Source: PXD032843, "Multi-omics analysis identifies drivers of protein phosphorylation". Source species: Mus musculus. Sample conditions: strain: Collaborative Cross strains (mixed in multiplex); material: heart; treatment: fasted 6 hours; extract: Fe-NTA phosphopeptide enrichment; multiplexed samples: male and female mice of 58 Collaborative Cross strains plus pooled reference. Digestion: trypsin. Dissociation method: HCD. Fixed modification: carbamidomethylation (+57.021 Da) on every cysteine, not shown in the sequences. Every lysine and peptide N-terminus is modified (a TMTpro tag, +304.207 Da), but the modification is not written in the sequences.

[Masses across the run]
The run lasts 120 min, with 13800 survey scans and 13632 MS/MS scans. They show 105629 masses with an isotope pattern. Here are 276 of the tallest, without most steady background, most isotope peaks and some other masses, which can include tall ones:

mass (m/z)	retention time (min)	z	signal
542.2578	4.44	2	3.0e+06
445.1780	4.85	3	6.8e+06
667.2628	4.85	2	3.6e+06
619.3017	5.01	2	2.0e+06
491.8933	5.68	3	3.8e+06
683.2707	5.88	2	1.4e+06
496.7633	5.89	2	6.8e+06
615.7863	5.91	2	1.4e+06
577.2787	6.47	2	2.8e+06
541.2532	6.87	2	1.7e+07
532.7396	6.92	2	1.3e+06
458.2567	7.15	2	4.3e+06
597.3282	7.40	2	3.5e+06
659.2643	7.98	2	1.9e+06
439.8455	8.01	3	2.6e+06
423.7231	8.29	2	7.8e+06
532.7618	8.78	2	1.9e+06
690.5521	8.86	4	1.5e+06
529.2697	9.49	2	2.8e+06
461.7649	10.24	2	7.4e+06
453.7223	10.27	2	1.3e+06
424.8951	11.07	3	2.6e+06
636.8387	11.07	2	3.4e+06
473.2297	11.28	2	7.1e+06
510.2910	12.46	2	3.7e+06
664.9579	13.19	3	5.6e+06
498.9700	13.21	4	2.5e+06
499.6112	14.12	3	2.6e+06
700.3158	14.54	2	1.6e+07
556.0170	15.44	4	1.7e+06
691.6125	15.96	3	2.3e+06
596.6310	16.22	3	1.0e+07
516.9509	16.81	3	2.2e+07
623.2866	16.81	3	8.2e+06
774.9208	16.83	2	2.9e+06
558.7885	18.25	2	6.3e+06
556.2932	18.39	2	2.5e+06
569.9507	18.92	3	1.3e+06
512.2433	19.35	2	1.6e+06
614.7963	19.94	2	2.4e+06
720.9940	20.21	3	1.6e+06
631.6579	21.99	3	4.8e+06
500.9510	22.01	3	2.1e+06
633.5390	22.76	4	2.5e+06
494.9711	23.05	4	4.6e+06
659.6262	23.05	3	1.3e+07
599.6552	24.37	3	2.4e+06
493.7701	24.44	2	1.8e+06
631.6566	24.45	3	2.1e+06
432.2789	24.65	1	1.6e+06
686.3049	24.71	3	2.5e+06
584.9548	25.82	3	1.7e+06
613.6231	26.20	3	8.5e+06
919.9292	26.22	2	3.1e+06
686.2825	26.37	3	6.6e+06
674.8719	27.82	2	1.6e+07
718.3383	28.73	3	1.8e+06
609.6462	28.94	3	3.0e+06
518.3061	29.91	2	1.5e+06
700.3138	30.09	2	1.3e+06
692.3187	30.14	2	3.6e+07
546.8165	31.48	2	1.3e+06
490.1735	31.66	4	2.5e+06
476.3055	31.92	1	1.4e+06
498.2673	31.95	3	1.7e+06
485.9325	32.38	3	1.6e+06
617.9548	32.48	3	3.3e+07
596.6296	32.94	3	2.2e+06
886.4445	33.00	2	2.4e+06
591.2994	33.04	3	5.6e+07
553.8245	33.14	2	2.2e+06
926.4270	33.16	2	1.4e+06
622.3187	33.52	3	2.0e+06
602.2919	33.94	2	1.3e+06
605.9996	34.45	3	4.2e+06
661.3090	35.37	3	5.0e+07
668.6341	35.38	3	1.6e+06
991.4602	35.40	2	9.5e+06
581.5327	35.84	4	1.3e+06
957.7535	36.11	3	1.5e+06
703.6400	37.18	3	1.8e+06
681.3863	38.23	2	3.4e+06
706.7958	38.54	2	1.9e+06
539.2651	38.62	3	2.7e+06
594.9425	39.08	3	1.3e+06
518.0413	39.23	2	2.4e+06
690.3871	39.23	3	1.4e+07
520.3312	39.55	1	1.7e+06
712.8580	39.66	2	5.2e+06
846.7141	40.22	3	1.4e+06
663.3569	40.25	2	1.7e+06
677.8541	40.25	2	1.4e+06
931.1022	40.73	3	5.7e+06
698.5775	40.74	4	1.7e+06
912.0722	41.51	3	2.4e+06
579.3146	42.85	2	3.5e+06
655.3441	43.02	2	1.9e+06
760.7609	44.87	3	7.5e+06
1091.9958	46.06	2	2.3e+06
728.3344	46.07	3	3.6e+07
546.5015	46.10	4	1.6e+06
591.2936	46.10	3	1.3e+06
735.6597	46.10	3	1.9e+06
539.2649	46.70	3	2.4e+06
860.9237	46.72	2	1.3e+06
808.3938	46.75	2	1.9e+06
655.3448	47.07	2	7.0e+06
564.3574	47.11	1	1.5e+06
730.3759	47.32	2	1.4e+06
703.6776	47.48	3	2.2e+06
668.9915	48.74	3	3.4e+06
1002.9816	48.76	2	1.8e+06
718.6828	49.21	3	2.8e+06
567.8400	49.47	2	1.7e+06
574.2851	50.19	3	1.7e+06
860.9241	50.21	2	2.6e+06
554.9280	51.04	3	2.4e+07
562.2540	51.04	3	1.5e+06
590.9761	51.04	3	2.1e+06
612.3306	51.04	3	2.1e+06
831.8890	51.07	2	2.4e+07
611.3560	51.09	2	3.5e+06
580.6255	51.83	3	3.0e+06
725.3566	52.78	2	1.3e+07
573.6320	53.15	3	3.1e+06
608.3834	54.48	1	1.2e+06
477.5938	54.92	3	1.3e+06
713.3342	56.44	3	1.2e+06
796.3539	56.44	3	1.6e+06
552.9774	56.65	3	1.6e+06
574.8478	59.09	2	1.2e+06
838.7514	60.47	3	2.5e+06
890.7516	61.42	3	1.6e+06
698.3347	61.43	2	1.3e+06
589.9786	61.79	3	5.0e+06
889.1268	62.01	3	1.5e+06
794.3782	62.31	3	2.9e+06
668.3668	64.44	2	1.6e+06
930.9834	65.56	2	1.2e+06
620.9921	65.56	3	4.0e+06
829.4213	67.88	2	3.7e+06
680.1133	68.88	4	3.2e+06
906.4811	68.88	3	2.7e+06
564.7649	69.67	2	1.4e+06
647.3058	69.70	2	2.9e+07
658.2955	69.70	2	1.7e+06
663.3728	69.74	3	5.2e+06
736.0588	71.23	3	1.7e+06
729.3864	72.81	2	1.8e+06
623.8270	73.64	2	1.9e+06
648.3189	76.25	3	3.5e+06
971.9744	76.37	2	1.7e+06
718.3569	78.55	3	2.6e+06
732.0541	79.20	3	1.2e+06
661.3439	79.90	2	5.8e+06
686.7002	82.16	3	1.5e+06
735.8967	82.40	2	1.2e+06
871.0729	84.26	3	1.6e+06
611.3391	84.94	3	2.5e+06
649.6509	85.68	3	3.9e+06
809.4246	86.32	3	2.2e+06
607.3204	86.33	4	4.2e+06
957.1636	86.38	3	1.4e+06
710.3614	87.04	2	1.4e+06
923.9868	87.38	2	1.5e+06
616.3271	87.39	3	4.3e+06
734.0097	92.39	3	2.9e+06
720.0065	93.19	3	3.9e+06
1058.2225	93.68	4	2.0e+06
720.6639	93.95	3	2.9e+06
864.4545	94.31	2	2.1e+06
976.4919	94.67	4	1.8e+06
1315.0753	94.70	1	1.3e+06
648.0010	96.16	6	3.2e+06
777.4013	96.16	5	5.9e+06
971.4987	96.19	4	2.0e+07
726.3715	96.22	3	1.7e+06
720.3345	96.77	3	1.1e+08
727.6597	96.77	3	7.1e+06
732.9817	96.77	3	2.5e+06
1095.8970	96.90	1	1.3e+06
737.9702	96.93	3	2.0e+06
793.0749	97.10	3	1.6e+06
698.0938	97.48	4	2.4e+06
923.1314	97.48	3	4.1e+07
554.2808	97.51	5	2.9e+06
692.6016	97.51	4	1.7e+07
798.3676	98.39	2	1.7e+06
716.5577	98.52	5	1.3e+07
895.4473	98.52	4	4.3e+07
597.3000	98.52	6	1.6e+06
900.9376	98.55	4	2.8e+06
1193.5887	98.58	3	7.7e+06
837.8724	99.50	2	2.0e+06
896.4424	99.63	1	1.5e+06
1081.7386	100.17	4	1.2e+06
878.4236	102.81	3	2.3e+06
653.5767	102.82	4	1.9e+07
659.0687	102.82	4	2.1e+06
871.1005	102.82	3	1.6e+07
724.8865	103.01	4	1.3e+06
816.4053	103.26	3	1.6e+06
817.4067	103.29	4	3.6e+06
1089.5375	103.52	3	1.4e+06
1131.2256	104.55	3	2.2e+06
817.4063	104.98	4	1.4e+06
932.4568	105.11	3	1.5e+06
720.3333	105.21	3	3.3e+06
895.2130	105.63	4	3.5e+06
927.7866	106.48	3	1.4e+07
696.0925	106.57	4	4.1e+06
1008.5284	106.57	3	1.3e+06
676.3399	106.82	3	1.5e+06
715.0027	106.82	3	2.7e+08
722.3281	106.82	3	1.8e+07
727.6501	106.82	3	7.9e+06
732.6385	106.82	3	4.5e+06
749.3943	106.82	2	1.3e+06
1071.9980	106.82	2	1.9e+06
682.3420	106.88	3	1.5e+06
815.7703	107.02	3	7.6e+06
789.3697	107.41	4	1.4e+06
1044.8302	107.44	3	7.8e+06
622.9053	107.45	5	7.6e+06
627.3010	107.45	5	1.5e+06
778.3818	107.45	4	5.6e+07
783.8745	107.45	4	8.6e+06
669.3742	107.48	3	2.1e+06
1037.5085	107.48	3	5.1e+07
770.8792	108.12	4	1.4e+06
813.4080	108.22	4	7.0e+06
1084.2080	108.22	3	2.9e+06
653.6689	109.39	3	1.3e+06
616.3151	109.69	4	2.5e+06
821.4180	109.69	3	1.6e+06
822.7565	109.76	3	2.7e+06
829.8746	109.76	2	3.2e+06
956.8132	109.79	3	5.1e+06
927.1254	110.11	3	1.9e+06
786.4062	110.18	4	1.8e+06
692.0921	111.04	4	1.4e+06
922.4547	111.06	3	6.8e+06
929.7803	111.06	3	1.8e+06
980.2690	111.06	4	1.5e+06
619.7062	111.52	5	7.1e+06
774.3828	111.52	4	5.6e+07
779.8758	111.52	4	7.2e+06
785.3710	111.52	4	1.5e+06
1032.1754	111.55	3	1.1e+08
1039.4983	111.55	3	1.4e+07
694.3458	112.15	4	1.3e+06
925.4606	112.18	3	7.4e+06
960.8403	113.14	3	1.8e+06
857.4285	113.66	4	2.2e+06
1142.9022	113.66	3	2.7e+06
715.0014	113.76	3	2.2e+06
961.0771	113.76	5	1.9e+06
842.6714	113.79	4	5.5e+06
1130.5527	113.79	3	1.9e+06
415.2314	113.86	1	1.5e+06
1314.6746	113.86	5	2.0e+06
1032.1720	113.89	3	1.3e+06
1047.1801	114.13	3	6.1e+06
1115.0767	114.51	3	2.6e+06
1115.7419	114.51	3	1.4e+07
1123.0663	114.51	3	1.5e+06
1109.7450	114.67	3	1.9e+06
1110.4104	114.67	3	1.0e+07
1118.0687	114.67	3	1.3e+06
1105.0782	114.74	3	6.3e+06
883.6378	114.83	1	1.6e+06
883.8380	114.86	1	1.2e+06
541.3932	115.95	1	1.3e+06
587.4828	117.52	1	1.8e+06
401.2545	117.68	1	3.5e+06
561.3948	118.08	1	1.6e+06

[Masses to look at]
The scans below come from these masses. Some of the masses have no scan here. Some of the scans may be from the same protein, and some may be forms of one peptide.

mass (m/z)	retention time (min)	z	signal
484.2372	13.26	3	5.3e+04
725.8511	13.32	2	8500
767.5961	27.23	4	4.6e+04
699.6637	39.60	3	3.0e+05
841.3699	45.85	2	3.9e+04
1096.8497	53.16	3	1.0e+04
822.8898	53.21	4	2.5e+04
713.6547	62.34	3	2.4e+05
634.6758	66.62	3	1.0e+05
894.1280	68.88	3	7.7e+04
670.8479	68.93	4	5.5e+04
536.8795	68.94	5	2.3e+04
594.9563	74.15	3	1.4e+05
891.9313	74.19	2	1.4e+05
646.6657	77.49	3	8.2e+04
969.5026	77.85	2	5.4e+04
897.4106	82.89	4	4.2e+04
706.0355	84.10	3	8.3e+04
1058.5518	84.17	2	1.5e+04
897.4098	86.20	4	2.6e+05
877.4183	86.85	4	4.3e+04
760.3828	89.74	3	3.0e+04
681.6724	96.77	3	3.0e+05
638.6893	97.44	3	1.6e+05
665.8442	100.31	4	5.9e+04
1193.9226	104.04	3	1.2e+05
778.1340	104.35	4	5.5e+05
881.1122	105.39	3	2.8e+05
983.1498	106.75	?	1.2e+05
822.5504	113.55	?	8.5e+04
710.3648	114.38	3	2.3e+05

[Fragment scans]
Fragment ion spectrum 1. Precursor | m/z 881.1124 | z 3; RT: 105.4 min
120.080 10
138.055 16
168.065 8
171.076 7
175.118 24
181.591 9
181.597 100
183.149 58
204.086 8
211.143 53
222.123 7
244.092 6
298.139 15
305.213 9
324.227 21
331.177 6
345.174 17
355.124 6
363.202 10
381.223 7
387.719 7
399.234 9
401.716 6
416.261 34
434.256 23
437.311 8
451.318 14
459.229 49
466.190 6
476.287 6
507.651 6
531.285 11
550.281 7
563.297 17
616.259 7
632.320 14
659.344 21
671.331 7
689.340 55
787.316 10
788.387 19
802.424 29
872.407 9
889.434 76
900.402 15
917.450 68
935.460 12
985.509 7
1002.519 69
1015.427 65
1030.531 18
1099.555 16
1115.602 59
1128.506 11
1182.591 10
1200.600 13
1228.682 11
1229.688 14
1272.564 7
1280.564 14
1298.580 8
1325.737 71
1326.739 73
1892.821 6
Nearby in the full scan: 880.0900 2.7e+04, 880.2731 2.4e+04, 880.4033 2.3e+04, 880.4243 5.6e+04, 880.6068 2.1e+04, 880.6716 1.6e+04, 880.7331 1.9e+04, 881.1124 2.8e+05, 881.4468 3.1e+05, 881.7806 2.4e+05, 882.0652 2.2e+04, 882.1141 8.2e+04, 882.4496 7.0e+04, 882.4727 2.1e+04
Marked peaks:
175.118 y1 +R
416.261 y3 +QI
531.285 y4 +D
659.344 y5 +Q
788.387 y6 +E
889.434 y7 +T
1002.519 y8 +I
1115.602 y9 +L
1228.682 y10 +I
1325.737 y11 +P
434.256 b1 +E
563.297 b2 +E
787.316 b4 +S[Phospho]G
900.402 b5 +L
1015.427 b6 +D
1128.506 b7 +L
399.234 y3-NH3
872.407 y7-NH3
632.320 b3-H3PO4
689.340 b4-H3PO4
802.424 b5-H3PO4
917.450 b6-H3PO4
1030.531 b7-H3PO4
1298.580 b9-H2O
183.149 int. PI-CO
211.143 int. PI
244.092 int. QD
324.227 int. PIL
437.311 int. PILI
305.213 whole tag
1229.688 y10 M+1
1326.739 y11 M+1
Putative peptide: EES[Phospho]GLDLSTPILITEQDQIR
Reliability: 0.99
Protein: PGC-1 and ERR-induced regulator in muscle protein 1 (Perm1, Q149B8)

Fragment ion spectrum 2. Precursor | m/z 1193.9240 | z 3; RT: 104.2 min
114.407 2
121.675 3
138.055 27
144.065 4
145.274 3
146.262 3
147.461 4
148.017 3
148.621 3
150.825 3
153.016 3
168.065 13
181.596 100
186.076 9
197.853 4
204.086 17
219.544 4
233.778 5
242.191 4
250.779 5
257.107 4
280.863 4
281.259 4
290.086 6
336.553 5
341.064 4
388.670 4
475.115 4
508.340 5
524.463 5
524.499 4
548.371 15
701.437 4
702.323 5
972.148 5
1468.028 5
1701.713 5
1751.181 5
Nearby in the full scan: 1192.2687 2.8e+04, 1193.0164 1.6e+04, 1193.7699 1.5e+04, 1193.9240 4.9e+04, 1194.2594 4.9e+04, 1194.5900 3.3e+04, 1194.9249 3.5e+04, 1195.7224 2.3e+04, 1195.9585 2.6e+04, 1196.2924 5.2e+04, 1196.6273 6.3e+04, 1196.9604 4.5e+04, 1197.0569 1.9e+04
Marked peaks: none
Putative peptide: no peptide assigned

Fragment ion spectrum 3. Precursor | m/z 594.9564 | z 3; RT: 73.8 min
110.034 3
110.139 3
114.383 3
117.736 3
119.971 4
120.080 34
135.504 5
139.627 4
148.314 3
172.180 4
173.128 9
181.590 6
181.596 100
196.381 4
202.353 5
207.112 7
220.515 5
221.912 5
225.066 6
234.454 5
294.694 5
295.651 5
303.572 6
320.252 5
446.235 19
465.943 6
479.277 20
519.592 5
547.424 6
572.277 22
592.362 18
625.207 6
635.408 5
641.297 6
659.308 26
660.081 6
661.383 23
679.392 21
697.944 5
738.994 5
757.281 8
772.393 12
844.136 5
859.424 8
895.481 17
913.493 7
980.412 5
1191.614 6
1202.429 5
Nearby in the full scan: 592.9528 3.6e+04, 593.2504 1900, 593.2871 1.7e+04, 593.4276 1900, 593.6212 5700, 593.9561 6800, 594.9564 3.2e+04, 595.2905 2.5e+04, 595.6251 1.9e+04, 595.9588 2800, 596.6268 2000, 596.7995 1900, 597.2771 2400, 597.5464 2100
Marked peaks:
446.235 y4
757.281 y7 +SGS[Phospho]
479.277 b2 +SS
592.362 b3 +L
679.392 b4 +S
913.493 b6 +FS
572.277 y6-H3PO4
659.308 y7-H3PO4
772.393 y8-H3PO4
859.424 y9-H3PO4
661.383 b4-H2O
895.481 b6-H2O
120.080 immonium F
Putative peptide: SSLSFSLSGS[Phospho]PSSR
Reliability: 0.95
Protein: Unconventional myosin-XVIIIa (Myo18a, A0A4Y5WWJ7)

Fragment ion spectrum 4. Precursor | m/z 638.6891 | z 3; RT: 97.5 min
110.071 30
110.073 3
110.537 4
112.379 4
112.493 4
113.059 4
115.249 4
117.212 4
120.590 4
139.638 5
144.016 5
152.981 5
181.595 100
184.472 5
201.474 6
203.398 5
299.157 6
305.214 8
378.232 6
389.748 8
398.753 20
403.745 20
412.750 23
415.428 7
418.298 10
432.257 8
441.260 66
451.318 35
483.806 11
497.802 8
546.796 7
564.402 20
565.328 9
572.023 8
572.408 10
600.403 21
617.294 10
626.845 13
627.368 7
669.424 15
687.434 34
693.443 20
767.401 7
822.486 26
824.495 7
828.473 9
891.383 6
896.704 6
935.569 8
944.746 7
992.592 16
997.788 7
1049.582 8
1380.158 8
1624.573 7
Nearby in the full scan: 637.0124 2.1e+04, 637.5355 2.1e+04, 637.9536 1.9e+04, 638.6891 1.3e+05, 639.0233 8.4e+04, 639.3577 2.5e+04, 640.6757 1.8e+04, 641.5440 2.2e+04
Marked peaks:
451.318 y1 +K
564.402 y2 +L
693.443 y3 +E
822.486 y4 +E
935.569 y5 +L
992.592 y6 +G
565.328 y7²⁺ +H
418.298 b1 +L
600.403 b3-H3PO4
687.434 b4-H3PO4
767.401 b4-H2O
824.495 b5-H3PO4
412.750 b5-H3PO4²⁺
441.260 b6-H3PO4²⁺
497.802 b7-H3PO4²⁺
626.845 b9-H3PO4²⁺
110.071 immonium H
305.214 whole tag
Putative peptide: LS[Phospho]ISHGLEELK
Reliability: 0.98
Protein: Alpha-protein kinase 2 (Alpk2, Q91ZB0)

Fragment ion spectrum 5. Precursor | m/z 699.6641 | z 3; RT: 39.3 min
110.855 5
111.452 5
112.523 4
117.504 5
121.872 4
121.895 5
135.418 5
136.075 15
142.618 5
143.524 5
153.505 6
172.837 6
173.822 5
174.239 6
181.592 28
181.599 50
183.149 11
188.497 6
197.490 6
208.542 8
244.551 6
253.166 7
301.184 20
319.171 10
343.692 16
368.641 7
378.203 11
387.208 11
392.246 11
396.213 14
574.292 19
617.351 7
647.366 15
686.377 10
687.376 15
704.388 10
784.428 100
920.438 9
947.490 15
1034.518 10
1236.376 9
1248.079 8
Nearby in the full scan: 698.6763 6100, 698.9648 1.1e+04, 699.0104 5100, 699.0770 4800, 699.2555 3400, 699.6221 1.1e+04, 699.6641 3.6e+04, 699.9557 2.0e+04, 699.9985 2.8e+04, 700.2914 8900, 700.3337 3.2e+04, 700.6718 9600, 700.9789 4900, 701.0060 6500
Marked peaks:
574.292 y6
687.376 y7 +I
784.428 y8 +P
947.490 y9 +Y
1034.518 y10 +S
392.246 b1 +S
647.366 b4-H3PO4
704.388 b5-H3PO4
136.075 immonium Y
Putative peptide: SS[Phospho]SVGSSSSYPISSAGPR
Reliability: 0.40
Alternative assignments: SSS[Phospho]VGSSSSYPISSAGPR (confidence 0.40); SSSVGS[Phospho]SSSYPISSAGPR (confidence 0.05)
The doubt is over which residue is modified.
Protein: Plectin (Plec, Q9QXS1)

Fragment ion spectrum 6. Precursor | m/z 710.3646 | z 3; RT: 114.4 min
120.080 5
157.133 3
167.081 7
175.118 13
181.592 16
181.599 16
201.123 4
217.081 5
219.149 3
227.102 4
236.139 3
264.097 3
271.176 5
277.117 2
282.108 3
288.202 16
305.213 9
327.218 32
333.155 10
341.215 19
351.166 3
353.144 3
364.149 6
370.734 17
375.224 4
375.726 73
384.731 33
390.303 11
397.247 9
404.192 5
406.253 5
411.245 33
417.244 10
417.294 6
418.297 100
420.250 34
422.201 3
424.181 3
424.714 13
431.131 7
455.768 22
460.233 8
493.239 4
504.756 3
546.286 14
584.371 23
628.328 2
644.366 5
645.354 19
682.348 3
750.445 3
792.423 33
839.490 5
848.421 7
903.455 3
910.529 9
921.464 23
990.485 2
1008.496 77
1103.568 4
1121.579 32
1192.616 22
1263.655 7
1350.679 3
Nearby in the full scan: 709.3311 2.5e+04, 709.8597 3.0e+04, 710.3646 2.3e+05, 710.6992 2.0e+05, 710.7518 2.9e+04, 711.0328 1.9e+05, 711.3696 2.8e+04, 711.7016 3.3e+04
Marked peaks:
175.118 y1 +R
288.202 y2 +L
417.244 y3 +E
546.286 y4 +E
645.354 y5 +V
792.423 y6 +F
921.464 y7 +E
504.756 y8²⁺ +S
1192.616 y10 +AL
1263.655 y11 +A
1350.679 y12 +S
418.297 b1 +L
682.348 b3 +PS[Phospho]
1008.496 b7
1121.579 b8 +L
271.176 y2-NH3
628.328 y5-NH3
903.455 y7-H2O
584.371 b3-H3PO4
848.421 b5-H2O
839.490 b6-H3PO4
910.529 b7-H3PO4
390.303 a1
201.123 int. LS
217.081 int. SE
277.117 int. EF
364.149 int. SEF
120.080 immonium F
305.213 whole tag
Putative peptide: LPS[Phospho]PSAALSEFVEELR
Reliability: 0.99
Protein: Myosin XVIIIb (Myo18b, E9PV66)

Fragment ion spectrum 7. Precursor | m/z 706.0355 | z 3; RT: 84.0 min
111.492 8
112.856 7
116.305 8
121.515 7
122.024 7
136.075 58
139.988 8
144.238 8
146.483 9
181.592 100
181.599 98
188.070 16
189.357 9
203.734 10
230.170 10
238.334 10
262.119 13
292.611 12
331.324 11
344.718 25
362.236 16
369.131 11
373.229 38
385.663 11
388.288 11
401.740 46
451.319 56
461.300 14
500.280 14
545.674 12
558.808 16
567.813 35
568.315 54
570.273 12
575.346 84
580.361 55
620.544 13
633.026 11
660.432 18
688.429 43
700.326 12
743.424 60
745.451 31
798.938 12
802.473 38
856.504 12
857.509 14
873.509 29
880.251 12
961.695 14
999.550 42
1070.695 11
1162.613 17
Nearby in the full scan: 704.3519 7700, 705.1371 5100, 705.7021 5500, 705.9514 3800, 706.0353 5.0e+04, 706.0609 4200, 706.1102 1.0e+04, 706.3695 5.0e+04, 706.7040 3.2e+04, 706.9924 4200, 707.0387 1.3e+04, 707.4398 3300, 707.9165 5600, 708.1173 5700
Marked peaks:
451.319 y1 +K
580.361 y2 +E
743.424 y3 +Y
856.504 y4 +I
362.236 b1 +G
461.300 b2 +V
575.346 b3 +N
688.429 b4 +I
745.451 b5 +G
802.473 b6 +G
873.509 b7 +A
999.550 b9-H3PO4
1162.613 b10-H3PO4
660.432 a4
136.075 immonium Y
Putative peptide: GVNIGGAGS[Phospho]YIYEK
Reliability: 0.99
Protein: Cysteine-rich protein 2 (Crip2, Q9DCT8)

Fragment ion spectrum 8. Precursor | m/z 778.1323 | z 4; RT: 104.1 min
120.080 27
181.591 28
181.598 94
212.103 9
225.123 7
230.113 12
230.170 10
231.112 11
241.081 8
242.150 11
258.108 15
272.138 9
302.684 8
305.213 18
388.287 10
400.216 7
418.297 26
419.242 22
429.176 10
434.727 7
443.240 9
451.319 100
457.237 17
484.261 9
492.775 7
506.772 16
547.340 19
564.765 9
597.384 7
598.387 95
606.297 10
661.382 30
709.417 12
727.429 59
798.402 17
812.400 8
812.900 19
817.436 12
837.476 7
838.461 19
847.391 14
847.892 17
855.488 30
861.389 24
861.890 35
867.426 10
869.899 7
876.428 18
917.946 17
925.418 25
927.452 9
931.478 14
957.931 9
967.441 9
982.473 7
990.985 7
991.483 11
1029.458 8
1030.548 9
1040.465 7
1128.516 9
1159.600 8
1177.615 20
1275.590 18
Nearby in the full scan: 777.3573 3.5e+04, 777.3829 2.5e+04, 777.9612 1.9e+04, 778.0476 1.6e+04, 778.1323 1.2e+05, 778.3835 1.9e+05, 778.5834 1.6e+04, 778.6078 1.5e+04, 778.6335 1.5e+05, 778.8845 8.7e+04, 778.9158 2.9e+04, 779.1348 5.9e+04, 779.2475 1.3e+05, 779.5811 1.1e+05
Marked peaks:
451.319 y1 +K
598.387 y2 +F
727.429 y3 +E
925.418 y13²⁺
418.297 b1 +L
1030.548 b5
709.417 y3-H2O
876.428 y13-H3PO4²⁺
990.985 y15-H3PO4²⁺
400.216 b3-H2O²⁺
506.772 b5-H2O²⁺
120.080 immonium F
305.213 whole tag
991.483 y15-H3PO4²⁺ M+1
Putative peptide: LY[Phospho]RGRTQEETDDPS[Phospho]VIGEFK selected as M+1
Reliability: 0.30
Alternative assignments: LY[Phospho]RGRTQEET[Phospho]DDPSVIGEFK selected as M+1 (confidence 0.20); LY[Phospho]RGRT[Phospho]QEETDDPSVIGEFK selected as M+1 (confidence 0.05)
The doubt is over which residue is modified.
Protein: Dysferlin (Dysf, Q9ESD7), if the peptide is right

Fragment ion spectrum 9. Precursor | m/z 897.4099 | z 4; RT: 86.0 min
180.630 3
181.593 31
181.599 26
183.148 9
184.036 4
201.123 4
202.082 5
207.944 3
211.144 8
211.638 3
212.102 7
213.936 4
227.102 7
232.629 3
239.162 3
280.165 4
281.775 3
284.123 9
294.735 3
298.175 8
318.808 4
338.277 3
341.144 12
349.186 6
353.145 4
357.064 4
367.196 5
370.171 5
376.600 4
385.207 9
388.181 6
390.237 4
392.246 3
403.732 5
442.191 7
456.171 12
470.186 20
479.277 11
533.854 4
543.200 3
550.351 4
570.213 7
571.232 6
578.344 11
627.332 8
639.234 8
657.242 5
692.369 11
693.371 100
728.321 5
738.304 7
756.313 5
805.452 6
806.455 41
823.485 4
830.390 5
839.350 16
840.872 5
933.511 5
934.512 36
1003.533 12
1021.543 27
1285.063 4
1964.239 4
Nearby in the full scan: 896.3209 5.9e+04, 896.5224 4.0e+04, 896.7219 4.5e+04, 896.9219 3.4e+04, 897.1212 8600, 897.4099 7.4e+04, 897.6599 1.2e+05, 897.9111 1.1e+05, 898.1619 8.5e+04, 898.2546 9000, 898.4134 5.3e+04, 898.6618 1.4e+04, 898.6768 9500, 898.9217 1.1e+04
Marked peaks:
392.246 b1 +S
479.277 b2 +S
578.344 b3 +V
693.371 b4 +D
806.455 b5 +I
934.512 b6 +Q
1021.543 b7 +S
388.181 y4-H3PO4
1003.533 b7-H2O
550.351 a3
183.148 int. PL-CO
201.123 int. LS
202.082 int. NS
211.144 int. PL
212.102 int. PN
227.102 int. PE
280.165 int. PLS-H2O
284.123 int. PEG
298.175 int. PLS
341.144 int. PNE
385.207 int. PLSS
442.191 int. QSPE
456.171 int. PEGGD
470.186 int. PNEE
570.213 int. PEGGDN
627.332 int. PLSSIE
Putative peptide: SSVDIQSPEGGDNSVPLSSIEQTPNEES[Phospho]SNV
Reliability: 0.25
Alternative assignments: SSVDIQSPEGGDNSVPLSSIEQTPNEESS[Phospho]NV (confidence 0.25); SSVDIQSPEGGDNSVPLSSIEQT[Phospho]PNEESSNV (confidence 0.20); SSVDIQSPEGGDNS[Phospho]VPLSSIEQTPNEESSNV (confidence 0.10)
The doubt is over which residue is modified.
Protein: Glycophorin-A (Gypa, P14220)

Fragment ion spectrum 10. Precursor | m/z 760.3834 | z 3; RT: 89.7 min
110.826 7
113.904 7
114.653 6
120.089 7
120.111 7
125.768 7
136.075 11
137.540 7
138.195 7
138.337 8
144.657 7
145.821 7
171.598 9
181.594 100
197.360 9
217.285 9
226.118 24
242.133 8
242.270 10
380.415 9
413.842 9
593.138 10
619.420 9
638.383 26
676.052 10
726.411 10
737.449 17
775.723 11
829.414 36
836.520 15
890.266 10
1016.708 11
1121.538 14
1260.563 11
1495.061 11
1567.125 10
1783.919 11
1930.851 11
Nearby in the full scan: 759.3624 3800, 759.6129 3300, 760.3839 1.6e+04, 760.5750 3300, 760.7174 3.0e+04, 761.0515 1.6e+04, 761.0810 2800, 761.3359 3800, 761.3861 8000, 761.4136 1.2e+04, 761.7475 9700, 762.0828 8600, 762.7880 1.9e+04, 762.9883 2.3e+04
Marked peaks:
638.383 b3 +FVS
737.449 b4 +V
836.520 b5 +V
829.414 y9-H3PO4
136.075 immonium Y
Putative peptide: FVSVVPQYQPSVS[Phospho]SAGSR
Reliability: 0.20
Alternative assignments: FVSVVPQYQPS[Phospho]VSSAGSR (confidence 0.15); FVSVVPQYQPSVSS[Phospho]AGSR (confidence 0.15); FVSVVPQYQPSVSSAGS[Phospho]R (confidence 0.10)
The doubt is over which residue is modified.
Protein: Raftlin (Rftn1, Q6A0D4), if the peptide is right

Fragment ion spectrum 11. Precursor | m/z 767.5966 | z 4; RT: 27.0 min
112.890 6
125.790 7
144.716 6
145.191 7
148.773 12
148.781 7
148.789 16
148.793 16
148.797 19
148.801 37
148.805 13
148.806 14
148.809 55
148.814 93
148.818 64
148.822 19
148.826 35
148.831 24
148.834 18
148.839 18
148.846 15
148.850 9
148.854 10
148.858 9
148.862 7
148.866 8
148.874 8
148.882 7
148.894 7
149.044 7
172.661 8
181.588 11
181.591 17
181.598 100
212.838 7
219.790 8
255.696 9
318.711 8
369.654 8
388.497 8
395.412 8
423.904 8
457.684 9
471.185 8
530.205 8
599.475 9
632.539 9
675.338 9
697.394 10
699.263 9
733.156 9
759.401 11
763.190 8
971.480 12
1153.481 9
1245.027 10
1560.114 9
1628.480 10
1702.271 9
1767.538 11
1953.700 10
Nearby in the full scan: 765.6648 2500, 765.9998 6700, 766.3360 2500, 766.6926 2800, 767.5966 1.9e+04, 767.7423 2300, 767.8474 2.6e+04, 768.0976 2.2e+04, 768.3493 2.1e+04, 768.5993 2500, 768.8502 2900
Marked peaks:
759.401 y7
971.480 y9 +PD
697.394 b4
Putative peptide: APHSPES[Phospho]PGHSDNPQSSPDSLEASPR
Reliability: 0.30
Alternative assignments: APHSPESPGHSDNPQSS[Phospho]PDSLEASPR (confidence 0.15); APHS[Phospho]PESPGHSDNPQSSPDSLEASPR (confidence 0.05)
The doubt is over which residue is modified.
Protein: PGC-1 and ERR-induced regulator in muscle protein 1 (Perm1, Q149B8), if the peptide is right

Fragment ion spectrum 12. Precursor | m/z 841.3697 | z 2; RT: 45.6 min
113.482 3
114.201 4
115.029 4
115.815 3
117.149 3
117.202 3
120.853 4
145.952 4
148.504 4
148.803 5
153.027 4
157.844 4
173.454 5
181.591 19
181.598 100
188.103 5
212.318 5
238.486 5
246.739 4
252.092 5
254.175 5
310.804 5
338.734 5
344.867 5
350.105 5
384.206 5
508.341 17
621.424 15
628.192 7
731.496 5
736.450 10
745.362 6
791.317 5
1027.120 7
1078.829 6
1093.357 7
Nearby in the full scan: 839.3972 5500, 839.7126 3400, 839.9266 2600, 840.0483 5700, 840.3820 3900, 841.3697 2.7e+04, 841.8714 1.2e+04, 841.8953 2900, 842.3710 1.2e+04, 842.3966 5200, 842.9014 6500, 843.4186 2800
Marked peaks:
1093.357 y8
736.450 b3 +RQF
Putative peptide: RQFDS[Phospho]AWQEM
Reliability: 0.35
Protein: SH3 domain-binding protein 5 (Sh3bp5, Q9Z131), if the peptide is right

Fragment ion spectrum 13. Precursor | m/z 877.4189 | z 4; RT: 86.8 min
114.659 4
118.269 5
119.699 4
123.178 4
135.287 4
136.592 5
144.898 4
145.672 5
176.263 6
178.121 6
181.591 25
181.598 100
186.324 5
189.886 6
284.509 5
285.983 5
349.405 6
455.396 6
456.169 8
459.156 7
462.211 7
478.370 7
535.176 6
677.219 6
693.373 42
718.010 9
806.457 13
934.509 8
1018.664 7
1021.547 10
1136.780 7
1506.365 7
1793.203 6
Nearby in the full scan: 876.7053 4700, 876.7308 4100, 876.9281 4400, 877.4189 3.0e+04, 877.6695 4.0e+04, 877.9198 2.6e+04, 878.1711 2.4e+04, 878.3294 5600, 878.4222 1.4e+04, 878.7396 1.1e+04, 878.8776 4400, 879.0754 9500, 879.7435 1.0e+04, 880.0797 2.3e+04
Marked peaks:
693.373 b4
806.457 b5 +I
934.509 b6 +Q
1021.547 b7 +S
456.169 int. PEGGD
Putative peptide: SSVDIQSPEGGDNSVPLSSIEQTPNEESSNV
Reliability: 0.60
Protein: Glycophorin-A (Gypa, P14220), if the peptide is right

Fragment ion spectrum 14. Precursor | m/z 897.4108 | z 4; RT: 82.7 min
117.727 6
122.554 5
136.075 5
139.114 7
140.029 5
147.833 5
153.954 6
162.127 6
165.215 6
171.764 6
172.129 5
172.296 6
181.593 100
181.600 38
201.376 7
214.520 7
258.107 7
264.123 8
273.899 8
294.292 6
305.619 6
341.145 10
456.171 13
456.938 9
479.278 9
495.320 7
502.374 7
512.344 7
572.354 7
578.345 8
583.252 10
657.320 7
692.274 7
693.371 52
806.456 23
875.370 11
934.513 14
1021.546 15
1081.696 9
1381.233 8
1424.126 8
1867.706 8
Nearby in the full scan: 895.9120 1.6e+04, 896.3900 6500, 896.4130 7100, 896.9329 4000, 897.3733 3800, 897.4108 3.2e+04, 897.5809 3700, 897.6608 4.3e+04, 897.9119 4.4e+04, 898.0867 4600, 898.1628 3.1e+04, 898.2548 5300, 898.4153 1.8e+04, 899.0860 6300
Marked peaks:
875.370 y8
479.278 b2 +SS
578.345 b3 +V
693.371 b4 +D
806.456 b5 +I
934.513 b6 +Q
1021.546 b7 +S
341.145 int. PNE
456.171 int. PEGGD
Putative peptide: SSVDIQSPEGGDNSVPLSSIEQT[Phospho]PNEESSNV
Reliability: 0.25
Alternative assignments: SSVDIQSPEGGDNSVPLSS[Phospho]IEQTPNEESSNV (confidence 0.10); SSVDIQSPEGGDNSVPLS[Phospho]SIEQTPNEESSNV (confidence 0.10); SSVDIQSPEGGDNS[Phospho]VPLSSIEQTPNEESSNV (confidence 0.10)
The doubt is over which residue is modified.
Protein: Glycophorin-A (Gypa, P14220), if the peptide is right

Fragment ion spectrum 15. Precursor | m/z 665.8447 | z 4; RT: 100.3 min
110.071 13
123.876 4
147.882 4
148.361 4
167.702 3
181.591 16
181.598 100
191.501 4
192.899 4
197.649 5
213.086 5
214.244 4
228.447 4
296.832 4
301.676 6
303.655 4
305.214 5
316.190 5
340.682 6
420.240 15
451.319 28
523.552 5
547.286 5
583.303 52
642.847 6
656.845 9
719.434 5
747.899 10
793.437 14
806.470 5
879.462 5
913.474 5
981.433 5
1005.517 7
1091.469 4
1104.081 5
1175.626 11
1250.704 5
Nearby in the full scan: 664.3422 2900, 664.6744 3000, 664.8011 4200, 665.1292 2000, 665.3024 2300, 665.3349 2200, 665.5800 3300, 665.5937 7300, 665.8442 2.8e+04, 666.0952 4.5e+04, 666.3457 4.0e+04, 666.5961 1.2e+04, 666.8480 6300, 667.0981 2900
Marked peaks:
451.319 y1 +K
420.240 b1 +D
583.303 b2 +Y
793.437 b4 +PL
1005.517 b6 +PD
1175.626 b8 +VA
656.845 b9²⁺ +H
719.434 y4-H3PO4
806.470 y5-H3PO4
1250.704 y9-H3PO4
747.899 b11-H2O²⁺
913.474 b14-H2O²⁺
213.086 int. PD
110.071 immonium H
305.214 whole tag
Putative peptide: DYPLPDVAHVTMLSAS[Phospho]QK
Reliability: 0.55
Alternative assignments: DYPLPDVAHVTMLS[Phospho]ASQK (confidence 0.25); DYPLPDVAHVT[Phospho]MLSASQK (confidence 0.15)
The doubt is over which residue is modified.
Protein: Cytochrome c oxidase subunit 4 isoform 1, mitochondrial (Cox4i1, P19783)

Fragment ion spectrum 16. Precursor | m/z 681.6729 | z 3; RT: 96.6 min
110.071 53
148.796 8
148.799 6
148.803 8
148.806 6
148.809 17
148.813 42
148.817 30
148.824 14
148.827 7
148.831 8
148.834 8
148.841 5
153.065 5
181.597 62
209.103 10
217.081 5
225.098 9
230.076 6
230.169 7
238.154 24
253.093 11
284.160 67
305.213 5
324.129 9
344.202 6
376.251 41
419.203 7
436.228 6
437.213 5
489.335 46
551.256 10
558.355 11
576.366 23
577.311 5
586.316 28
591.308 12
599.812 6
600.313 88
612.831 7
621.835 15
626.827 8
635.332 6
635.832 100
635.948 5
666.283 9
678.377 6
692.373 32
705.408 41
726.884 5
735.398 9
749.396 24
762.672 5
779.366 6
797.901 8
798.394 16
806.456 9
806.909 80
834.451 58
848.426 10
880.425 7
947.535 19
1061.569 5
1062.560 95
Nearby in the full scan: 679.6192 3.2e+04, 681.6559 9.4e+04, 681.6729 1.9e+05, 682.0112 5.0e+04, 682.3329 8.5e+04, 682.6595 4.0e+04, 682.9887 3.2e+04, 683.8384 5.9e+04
Marked peaks: none
Putative peptide: no peptide assigned

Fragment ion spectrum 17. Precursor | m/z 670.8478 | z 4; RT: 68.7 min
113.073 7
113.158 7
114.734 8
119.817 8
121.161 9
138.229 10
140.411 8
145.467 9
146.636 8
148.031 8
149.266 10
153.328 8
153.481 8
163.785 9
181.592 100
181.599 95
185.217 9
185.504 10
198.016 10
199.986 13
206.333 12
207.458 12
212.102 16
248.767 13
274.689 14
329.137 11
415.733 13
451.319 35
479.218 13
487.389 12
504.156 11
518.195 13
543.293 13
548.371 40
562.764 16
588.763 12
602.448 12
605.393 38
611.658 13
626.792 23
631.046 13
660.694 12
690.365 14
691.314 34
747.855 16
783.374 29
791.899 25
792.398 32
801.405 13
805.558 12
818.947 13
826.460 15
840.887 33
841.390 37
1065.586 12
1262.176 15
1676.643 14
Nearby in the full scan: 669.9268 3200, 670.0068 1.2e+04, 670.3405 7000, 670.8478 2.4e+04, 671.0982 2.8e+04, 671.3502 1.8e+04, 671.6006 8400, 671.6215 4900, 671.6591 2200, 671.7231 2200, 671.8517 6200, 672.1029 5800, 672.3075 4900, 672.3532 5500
Marked peaks:
451.319 y1 +K
548.371 y2 +P
274.689 y2²⁺
605.393 y3 +G
562.764 b7²⁺
626.792 b8²⁺ +Q
691.314 b9²⁺ +E
747.855 b10²⁺ +L
783.374 b11²⁺ +A
840.887 b12²⁺ +D
690.365 b3-H3PO4
791.899 b12-H3PO4²⁺
792.398 b12-H3PO4²⁺ M+1
841.390 b12²⁺ M+1
Putative peptide: RCS[Phospho]PAPAQELADPNLAGPK
Reliability: 0.99
Protein: Unconventional myosin-XVIIIa (Myo18a, A0A4Y5WWJ7)

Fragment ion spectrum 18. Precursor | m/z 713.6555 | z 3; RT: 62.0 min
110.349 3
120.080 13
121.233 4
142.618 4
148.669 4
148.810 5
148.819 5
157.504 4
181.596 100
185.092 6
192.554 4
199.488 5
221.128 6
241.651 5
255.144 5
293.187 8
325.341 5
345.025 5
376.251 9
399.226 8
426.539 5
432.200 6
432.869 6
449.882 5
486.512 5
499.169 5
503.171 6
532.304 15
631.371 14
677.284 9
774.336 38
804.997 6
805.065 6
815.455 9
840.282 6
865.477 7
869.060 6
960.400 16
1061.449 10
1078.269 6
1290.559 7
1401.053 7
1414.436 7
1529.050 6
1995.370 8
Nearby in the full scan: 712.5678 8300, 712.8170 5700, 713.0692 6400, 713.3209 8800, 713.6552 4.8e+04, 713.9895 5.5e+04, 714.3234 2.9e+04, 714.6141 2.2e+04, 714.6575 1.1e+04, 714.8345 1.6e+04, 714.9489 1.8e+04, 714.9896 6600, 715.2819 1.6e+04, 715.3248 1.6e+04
Marked peaks:
432.200 y3 +CPR
677.284 y5 +NM
774.336 y6 +P
960.400 y8 +GE
1061.449 y9 +T
376.251 b1 +A
255.144 y2-NH3
532.304 b3-H3PO4
631.371 b4-H3PO4
503.171 int. PNMC
120.080 immonium F
Putative peptide: ASS[Phospho]VTTFTGEPNMCPR
Reliability: 0.50
Alternative assignments: AS[Phospho]SVTTFTGEPNMCPR (confidence 0.35); ASSVT[Phospho]TFTGEPNMCPR (confidence 0.10); ASSVTT[Phospho]FTGEPNMCPR (confidence 0.05)
The doubt is over which residue is modified.
Protein: Cysteine-rich protein 2 (Crip2, Q9DCT8)

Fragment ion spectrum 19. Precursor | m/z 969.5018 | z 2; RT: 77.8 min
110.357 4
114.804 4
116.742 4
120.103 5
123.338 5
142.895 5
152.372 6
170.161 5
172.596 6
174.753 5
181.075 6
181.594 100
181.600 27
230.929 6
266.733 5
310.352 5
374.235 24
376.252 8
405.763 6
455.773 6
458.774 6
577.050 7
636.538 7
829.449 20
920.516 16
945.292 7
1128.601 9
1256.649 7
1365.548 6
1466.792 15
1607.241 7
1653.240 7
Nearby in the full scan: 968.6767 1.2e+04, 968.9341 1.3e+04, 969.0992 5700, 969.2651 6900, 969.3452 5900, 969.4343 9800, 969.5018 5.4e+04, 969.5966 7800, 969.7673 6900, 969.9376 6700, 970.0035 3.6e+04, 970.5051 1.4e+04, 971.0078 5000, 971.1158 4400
Marked peaks:
829.449 y9
1128.601 y12 +EGI
1256.649 y14 +GA
1466.792 y16 +PL
920.516 precursor-H3PO4²⁺
Putative peptide: S[Phospho]PLGAEGIPGATAGLSR
Reliability: 0.90
Protein: Myosin XVIIIb (Myo18b, E9PV66)

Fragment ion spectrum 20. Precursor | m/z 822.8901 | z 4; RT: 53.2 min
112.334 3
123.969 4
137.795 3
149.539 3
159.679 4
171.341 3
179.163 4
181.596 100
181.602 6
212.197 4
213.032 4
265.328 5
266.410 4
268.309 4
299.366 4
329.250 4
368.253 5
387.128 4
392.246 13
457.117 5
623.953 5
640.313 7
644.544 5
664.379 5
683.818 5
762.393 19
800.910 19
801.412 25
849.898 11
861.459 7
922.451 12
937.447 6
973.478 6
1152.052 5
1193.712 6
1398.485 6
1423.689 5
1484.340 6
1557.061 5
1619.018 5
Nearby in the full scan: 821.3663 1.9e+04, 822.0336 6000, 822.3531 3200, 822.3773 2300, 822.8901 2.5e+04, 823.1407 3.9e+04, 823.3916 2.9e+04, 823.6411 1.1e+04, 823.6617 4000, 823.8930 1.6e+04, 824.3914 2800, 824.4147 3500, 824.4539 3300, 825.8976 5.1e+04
Marked peaks:
640.313 y5
937.447 y8 +PAE
849.898 y14²⁺
392.246 b1 +S
762.393 b5
861.459 b6 +V
800.910 y14-H3PO4²⁺
922.451 y17-H3PO4²⁺
801.412 y14-H3PO4²⁺ M+1
Putative peptide: SPASDVQQETGADPEVRLS[Phospho]PAEEAHQR
Reliability: 0.90
Protein: Unconventional myosin-XVIIIa (Myo18a, A0A4Y5WWJ7)

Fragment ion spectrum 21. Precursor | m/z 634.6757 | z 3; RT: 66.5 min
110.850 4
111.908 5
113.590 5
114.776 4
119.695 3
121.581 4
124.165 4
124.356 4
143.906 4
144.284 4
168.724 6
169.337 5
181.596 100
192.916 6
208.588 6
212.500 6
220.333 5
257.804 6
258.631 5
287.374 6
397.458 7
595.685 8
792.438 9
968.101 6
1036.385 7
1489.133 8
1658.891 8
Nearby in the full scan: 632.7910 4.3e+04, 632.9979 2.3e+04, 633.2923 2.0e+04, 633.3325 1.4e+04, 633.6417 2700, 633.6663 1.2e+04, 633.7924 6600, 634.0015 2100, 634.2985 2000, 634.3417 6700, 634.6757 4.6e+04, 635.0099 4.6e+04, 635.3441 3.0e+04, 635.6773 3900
Marked peaks: none
Putative peptide: no peptide assigned

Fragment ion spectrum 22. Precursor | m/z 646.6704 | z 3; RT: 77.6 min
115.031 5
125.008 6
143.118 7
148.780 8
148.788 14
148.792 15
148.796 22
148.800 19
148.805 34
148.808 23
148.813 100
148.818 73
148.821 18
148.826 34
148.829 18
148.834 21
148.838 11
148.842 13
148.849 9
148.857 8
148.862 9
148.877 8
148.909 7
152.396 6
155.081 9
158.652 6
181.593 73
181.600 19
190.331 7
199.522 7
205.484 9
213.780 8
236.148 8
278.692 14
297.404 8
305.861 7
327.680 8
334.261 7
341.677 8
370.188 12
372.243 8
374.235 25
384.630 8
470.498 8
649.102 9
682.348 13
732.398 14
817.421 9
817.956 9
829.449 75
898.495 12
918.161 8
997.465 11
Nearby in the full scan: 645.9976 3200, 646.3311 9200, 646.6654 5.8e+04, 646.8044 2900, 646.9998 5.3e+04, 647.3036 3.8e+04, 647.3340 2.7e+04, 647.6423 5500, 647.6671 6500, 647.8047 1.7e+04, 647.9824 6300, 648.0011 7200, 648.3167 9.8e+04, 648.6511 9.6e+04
Marked peaks:
732.398 y8
829.449 y9 +P
682.348 b3 +S[Phospho]PL
898.495 b7-H3PO4
Putative peptide: S[Phospho]PLGAEGIPGATAGLSR
Reliability: 0.90
Protein: Myosin XVIIIb (Myo18b, E9PV66)

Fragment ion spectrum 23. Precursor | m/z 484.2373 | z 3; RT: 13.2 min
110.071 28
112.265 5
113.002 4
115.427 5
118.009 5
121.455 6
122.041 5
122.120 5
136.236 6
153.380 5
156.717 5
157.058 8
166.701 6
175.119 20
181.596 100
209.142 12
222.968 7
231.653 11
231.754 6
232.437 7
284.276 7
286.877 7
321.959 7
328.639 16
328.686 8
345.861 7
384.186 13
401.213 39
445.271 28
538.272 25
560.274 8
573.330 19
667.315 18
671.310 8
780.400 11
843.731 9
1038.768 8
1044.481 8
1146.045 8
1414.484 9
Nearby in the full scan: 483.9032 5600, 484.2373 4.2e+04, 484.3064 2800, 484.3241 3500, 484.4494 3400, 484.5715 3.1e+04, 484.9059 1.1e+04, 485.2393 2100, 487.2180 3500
Marked peaks:
175.119 y1 +R
401.213 y3 +PE
538.272 y4 +H
667.315 y5 +E
780.400 y6 +L
671.310 b3 +S[Phospho]AQ
384.186 y3-NH3
445.271 b2-H3PO4
573.330 b3-H3PO4
110.071 immonium H
Putative peptide: S[Phospho]AQLEHPER
Reliability: 0.99
Protein: Unconventional myosin-XVIIIa (Myo18a, A0A4Y5WWJ7)

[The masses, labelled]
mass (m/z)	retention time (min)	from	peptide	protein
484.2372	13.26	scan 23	S[Phospho]AQLEHPER	Myo18a
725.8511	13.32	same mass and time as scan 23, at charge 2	S[Phospho]AQLEHPER	Myo18a
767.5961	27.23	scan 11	APHSPES[Phospho]PGHSDNPQSSPDSLEASPR (only a guess)	Perm1, if the peptide is right
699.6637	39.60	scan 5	SS[Phospho]SVGSSSSYPISSAGPR (site uncertain)	Plec
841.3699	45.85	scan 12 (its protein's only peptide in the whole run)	RQFDS[Phospho]AWQEM (only a guess)	Sh3bp5, if the peptide is right (rests on one peptide)
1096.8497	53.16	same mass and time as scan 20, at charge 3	SPASDVQQETGADPEVRLS[Phospho]PAEEAHQR	Myo18a
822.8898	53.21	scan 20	SPASDVQQETGADPEVRLS[Phospho]PAEEAHQR	Myo18a
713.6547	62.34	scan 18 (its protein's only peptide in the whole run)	ASS[Phospho]VTTFTGEPNMCPR (site uncertain)	Crip2 (rests on one peptide)
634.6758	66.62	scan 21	unknown	-
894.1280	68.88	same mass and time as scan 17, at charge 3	RCS[Phospho]PAPAQELADPNLAGPK	Myo18a
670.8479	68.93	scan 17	RCS[Phospho]PAPAQELADPNLAGPK	Myo18a
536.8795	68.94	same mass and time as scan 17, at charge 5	RCS[Phospho]PAPAQELADPNLAGPK	Myo18a
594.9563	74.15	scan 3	SSLSFSLSGS[Phospho]PSSR	Myo18a
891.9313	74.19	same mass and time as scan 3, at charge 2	SSLSFSLSGS[Phospho]PSSR	Myo18a
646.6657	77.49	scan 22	S[Phospho]PLGAEGIPGATAGLSR	Myo18b
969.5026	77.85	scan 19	S[Phospho]PLGAEGIPGATAGLSR	Myo18b
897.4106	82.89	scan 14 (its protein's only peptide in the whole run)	SSVDIQSPEGGDNSVPLSSIEQT[Phospho]PNEESSNV (only a guess)	Gypa, if the peptide is right (rests on one peptide)
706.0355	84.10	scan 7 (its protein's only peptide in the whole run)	GVNIGGAGS[Phospho]YIYEK	Crip2 (rests on one peptide)
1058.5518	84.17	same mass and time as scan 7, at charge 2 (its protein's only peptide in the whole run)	GVNIGGAGS[Phospho]YIYEK	Crip2 (rests on one peptide)
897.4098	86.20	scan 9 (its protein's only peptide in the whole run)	SSVDIQSPEGGDNSVPLSSIEQTPNEES[Phospho]SNV (site uncertain)	Gypa (rests on one peptide)
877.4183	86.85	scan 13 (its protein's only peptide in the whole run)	SSVDIQSPEGGDNSVPLSSIEQTPNEESSNV (uncertain)	Gypa, if the peptide is right (rests on one peptide)
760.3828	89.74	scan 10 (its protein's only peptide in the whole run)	FVSVVPQYQPSVS[Phospho]SAGSR (only a guess)	Rftn1, if the peptide is right (rests on one peptide)
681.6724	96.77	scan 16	unknown	-
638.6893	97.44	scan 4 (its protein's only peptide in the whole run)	LS[Phospho]ISHGLEELK	Alpk2 (rests on one peptide)
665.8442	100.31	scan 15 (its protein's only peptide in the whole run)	DYPLPDVAHVTMLSAS[Phospho]QK (site uncertain)	Cox4i1 (rests on one peptide)
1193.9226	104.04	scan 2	unknown	-
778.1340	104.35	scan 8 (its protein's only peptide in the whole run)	LY[Phospho]RGRTQEETDDPS[Phospho]VIGEFK selected as M+1 (only a guess)	Dysf, if the peptide is right (rests on one peptide)
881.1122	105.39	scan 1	EES[Phospho]GLDLSTPILITEQDQIR	Perm1
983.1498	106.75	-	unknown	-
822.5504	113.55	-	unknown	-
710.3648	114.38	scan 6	LPS[Phospho]PSAALSEFVEELR	Myo18b

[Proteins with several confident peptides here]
- Scans 3, 17, 20 and 23: 4 peptides of Unconventional myosin-XVIIIa (Myo18a, A0A4Y5WWJ7). These scans cover residues 233-251, 262-288, 2109-2122 and 2261-2269 of its 2409 residues.
- Scans 6, 19 and 22: 2 peptides of Myosin XVIIIb (Myo18b, E9PV66). These scans cover residues 2283-2298 and 2349-2365 of its 2605 residues.
- Scans 7 and 18: 2 peptides of Cysteine-rich protein 2 (Crip2, Q9DCT8). These scans cover residues 66-79 and 113-128 of its 208 residues.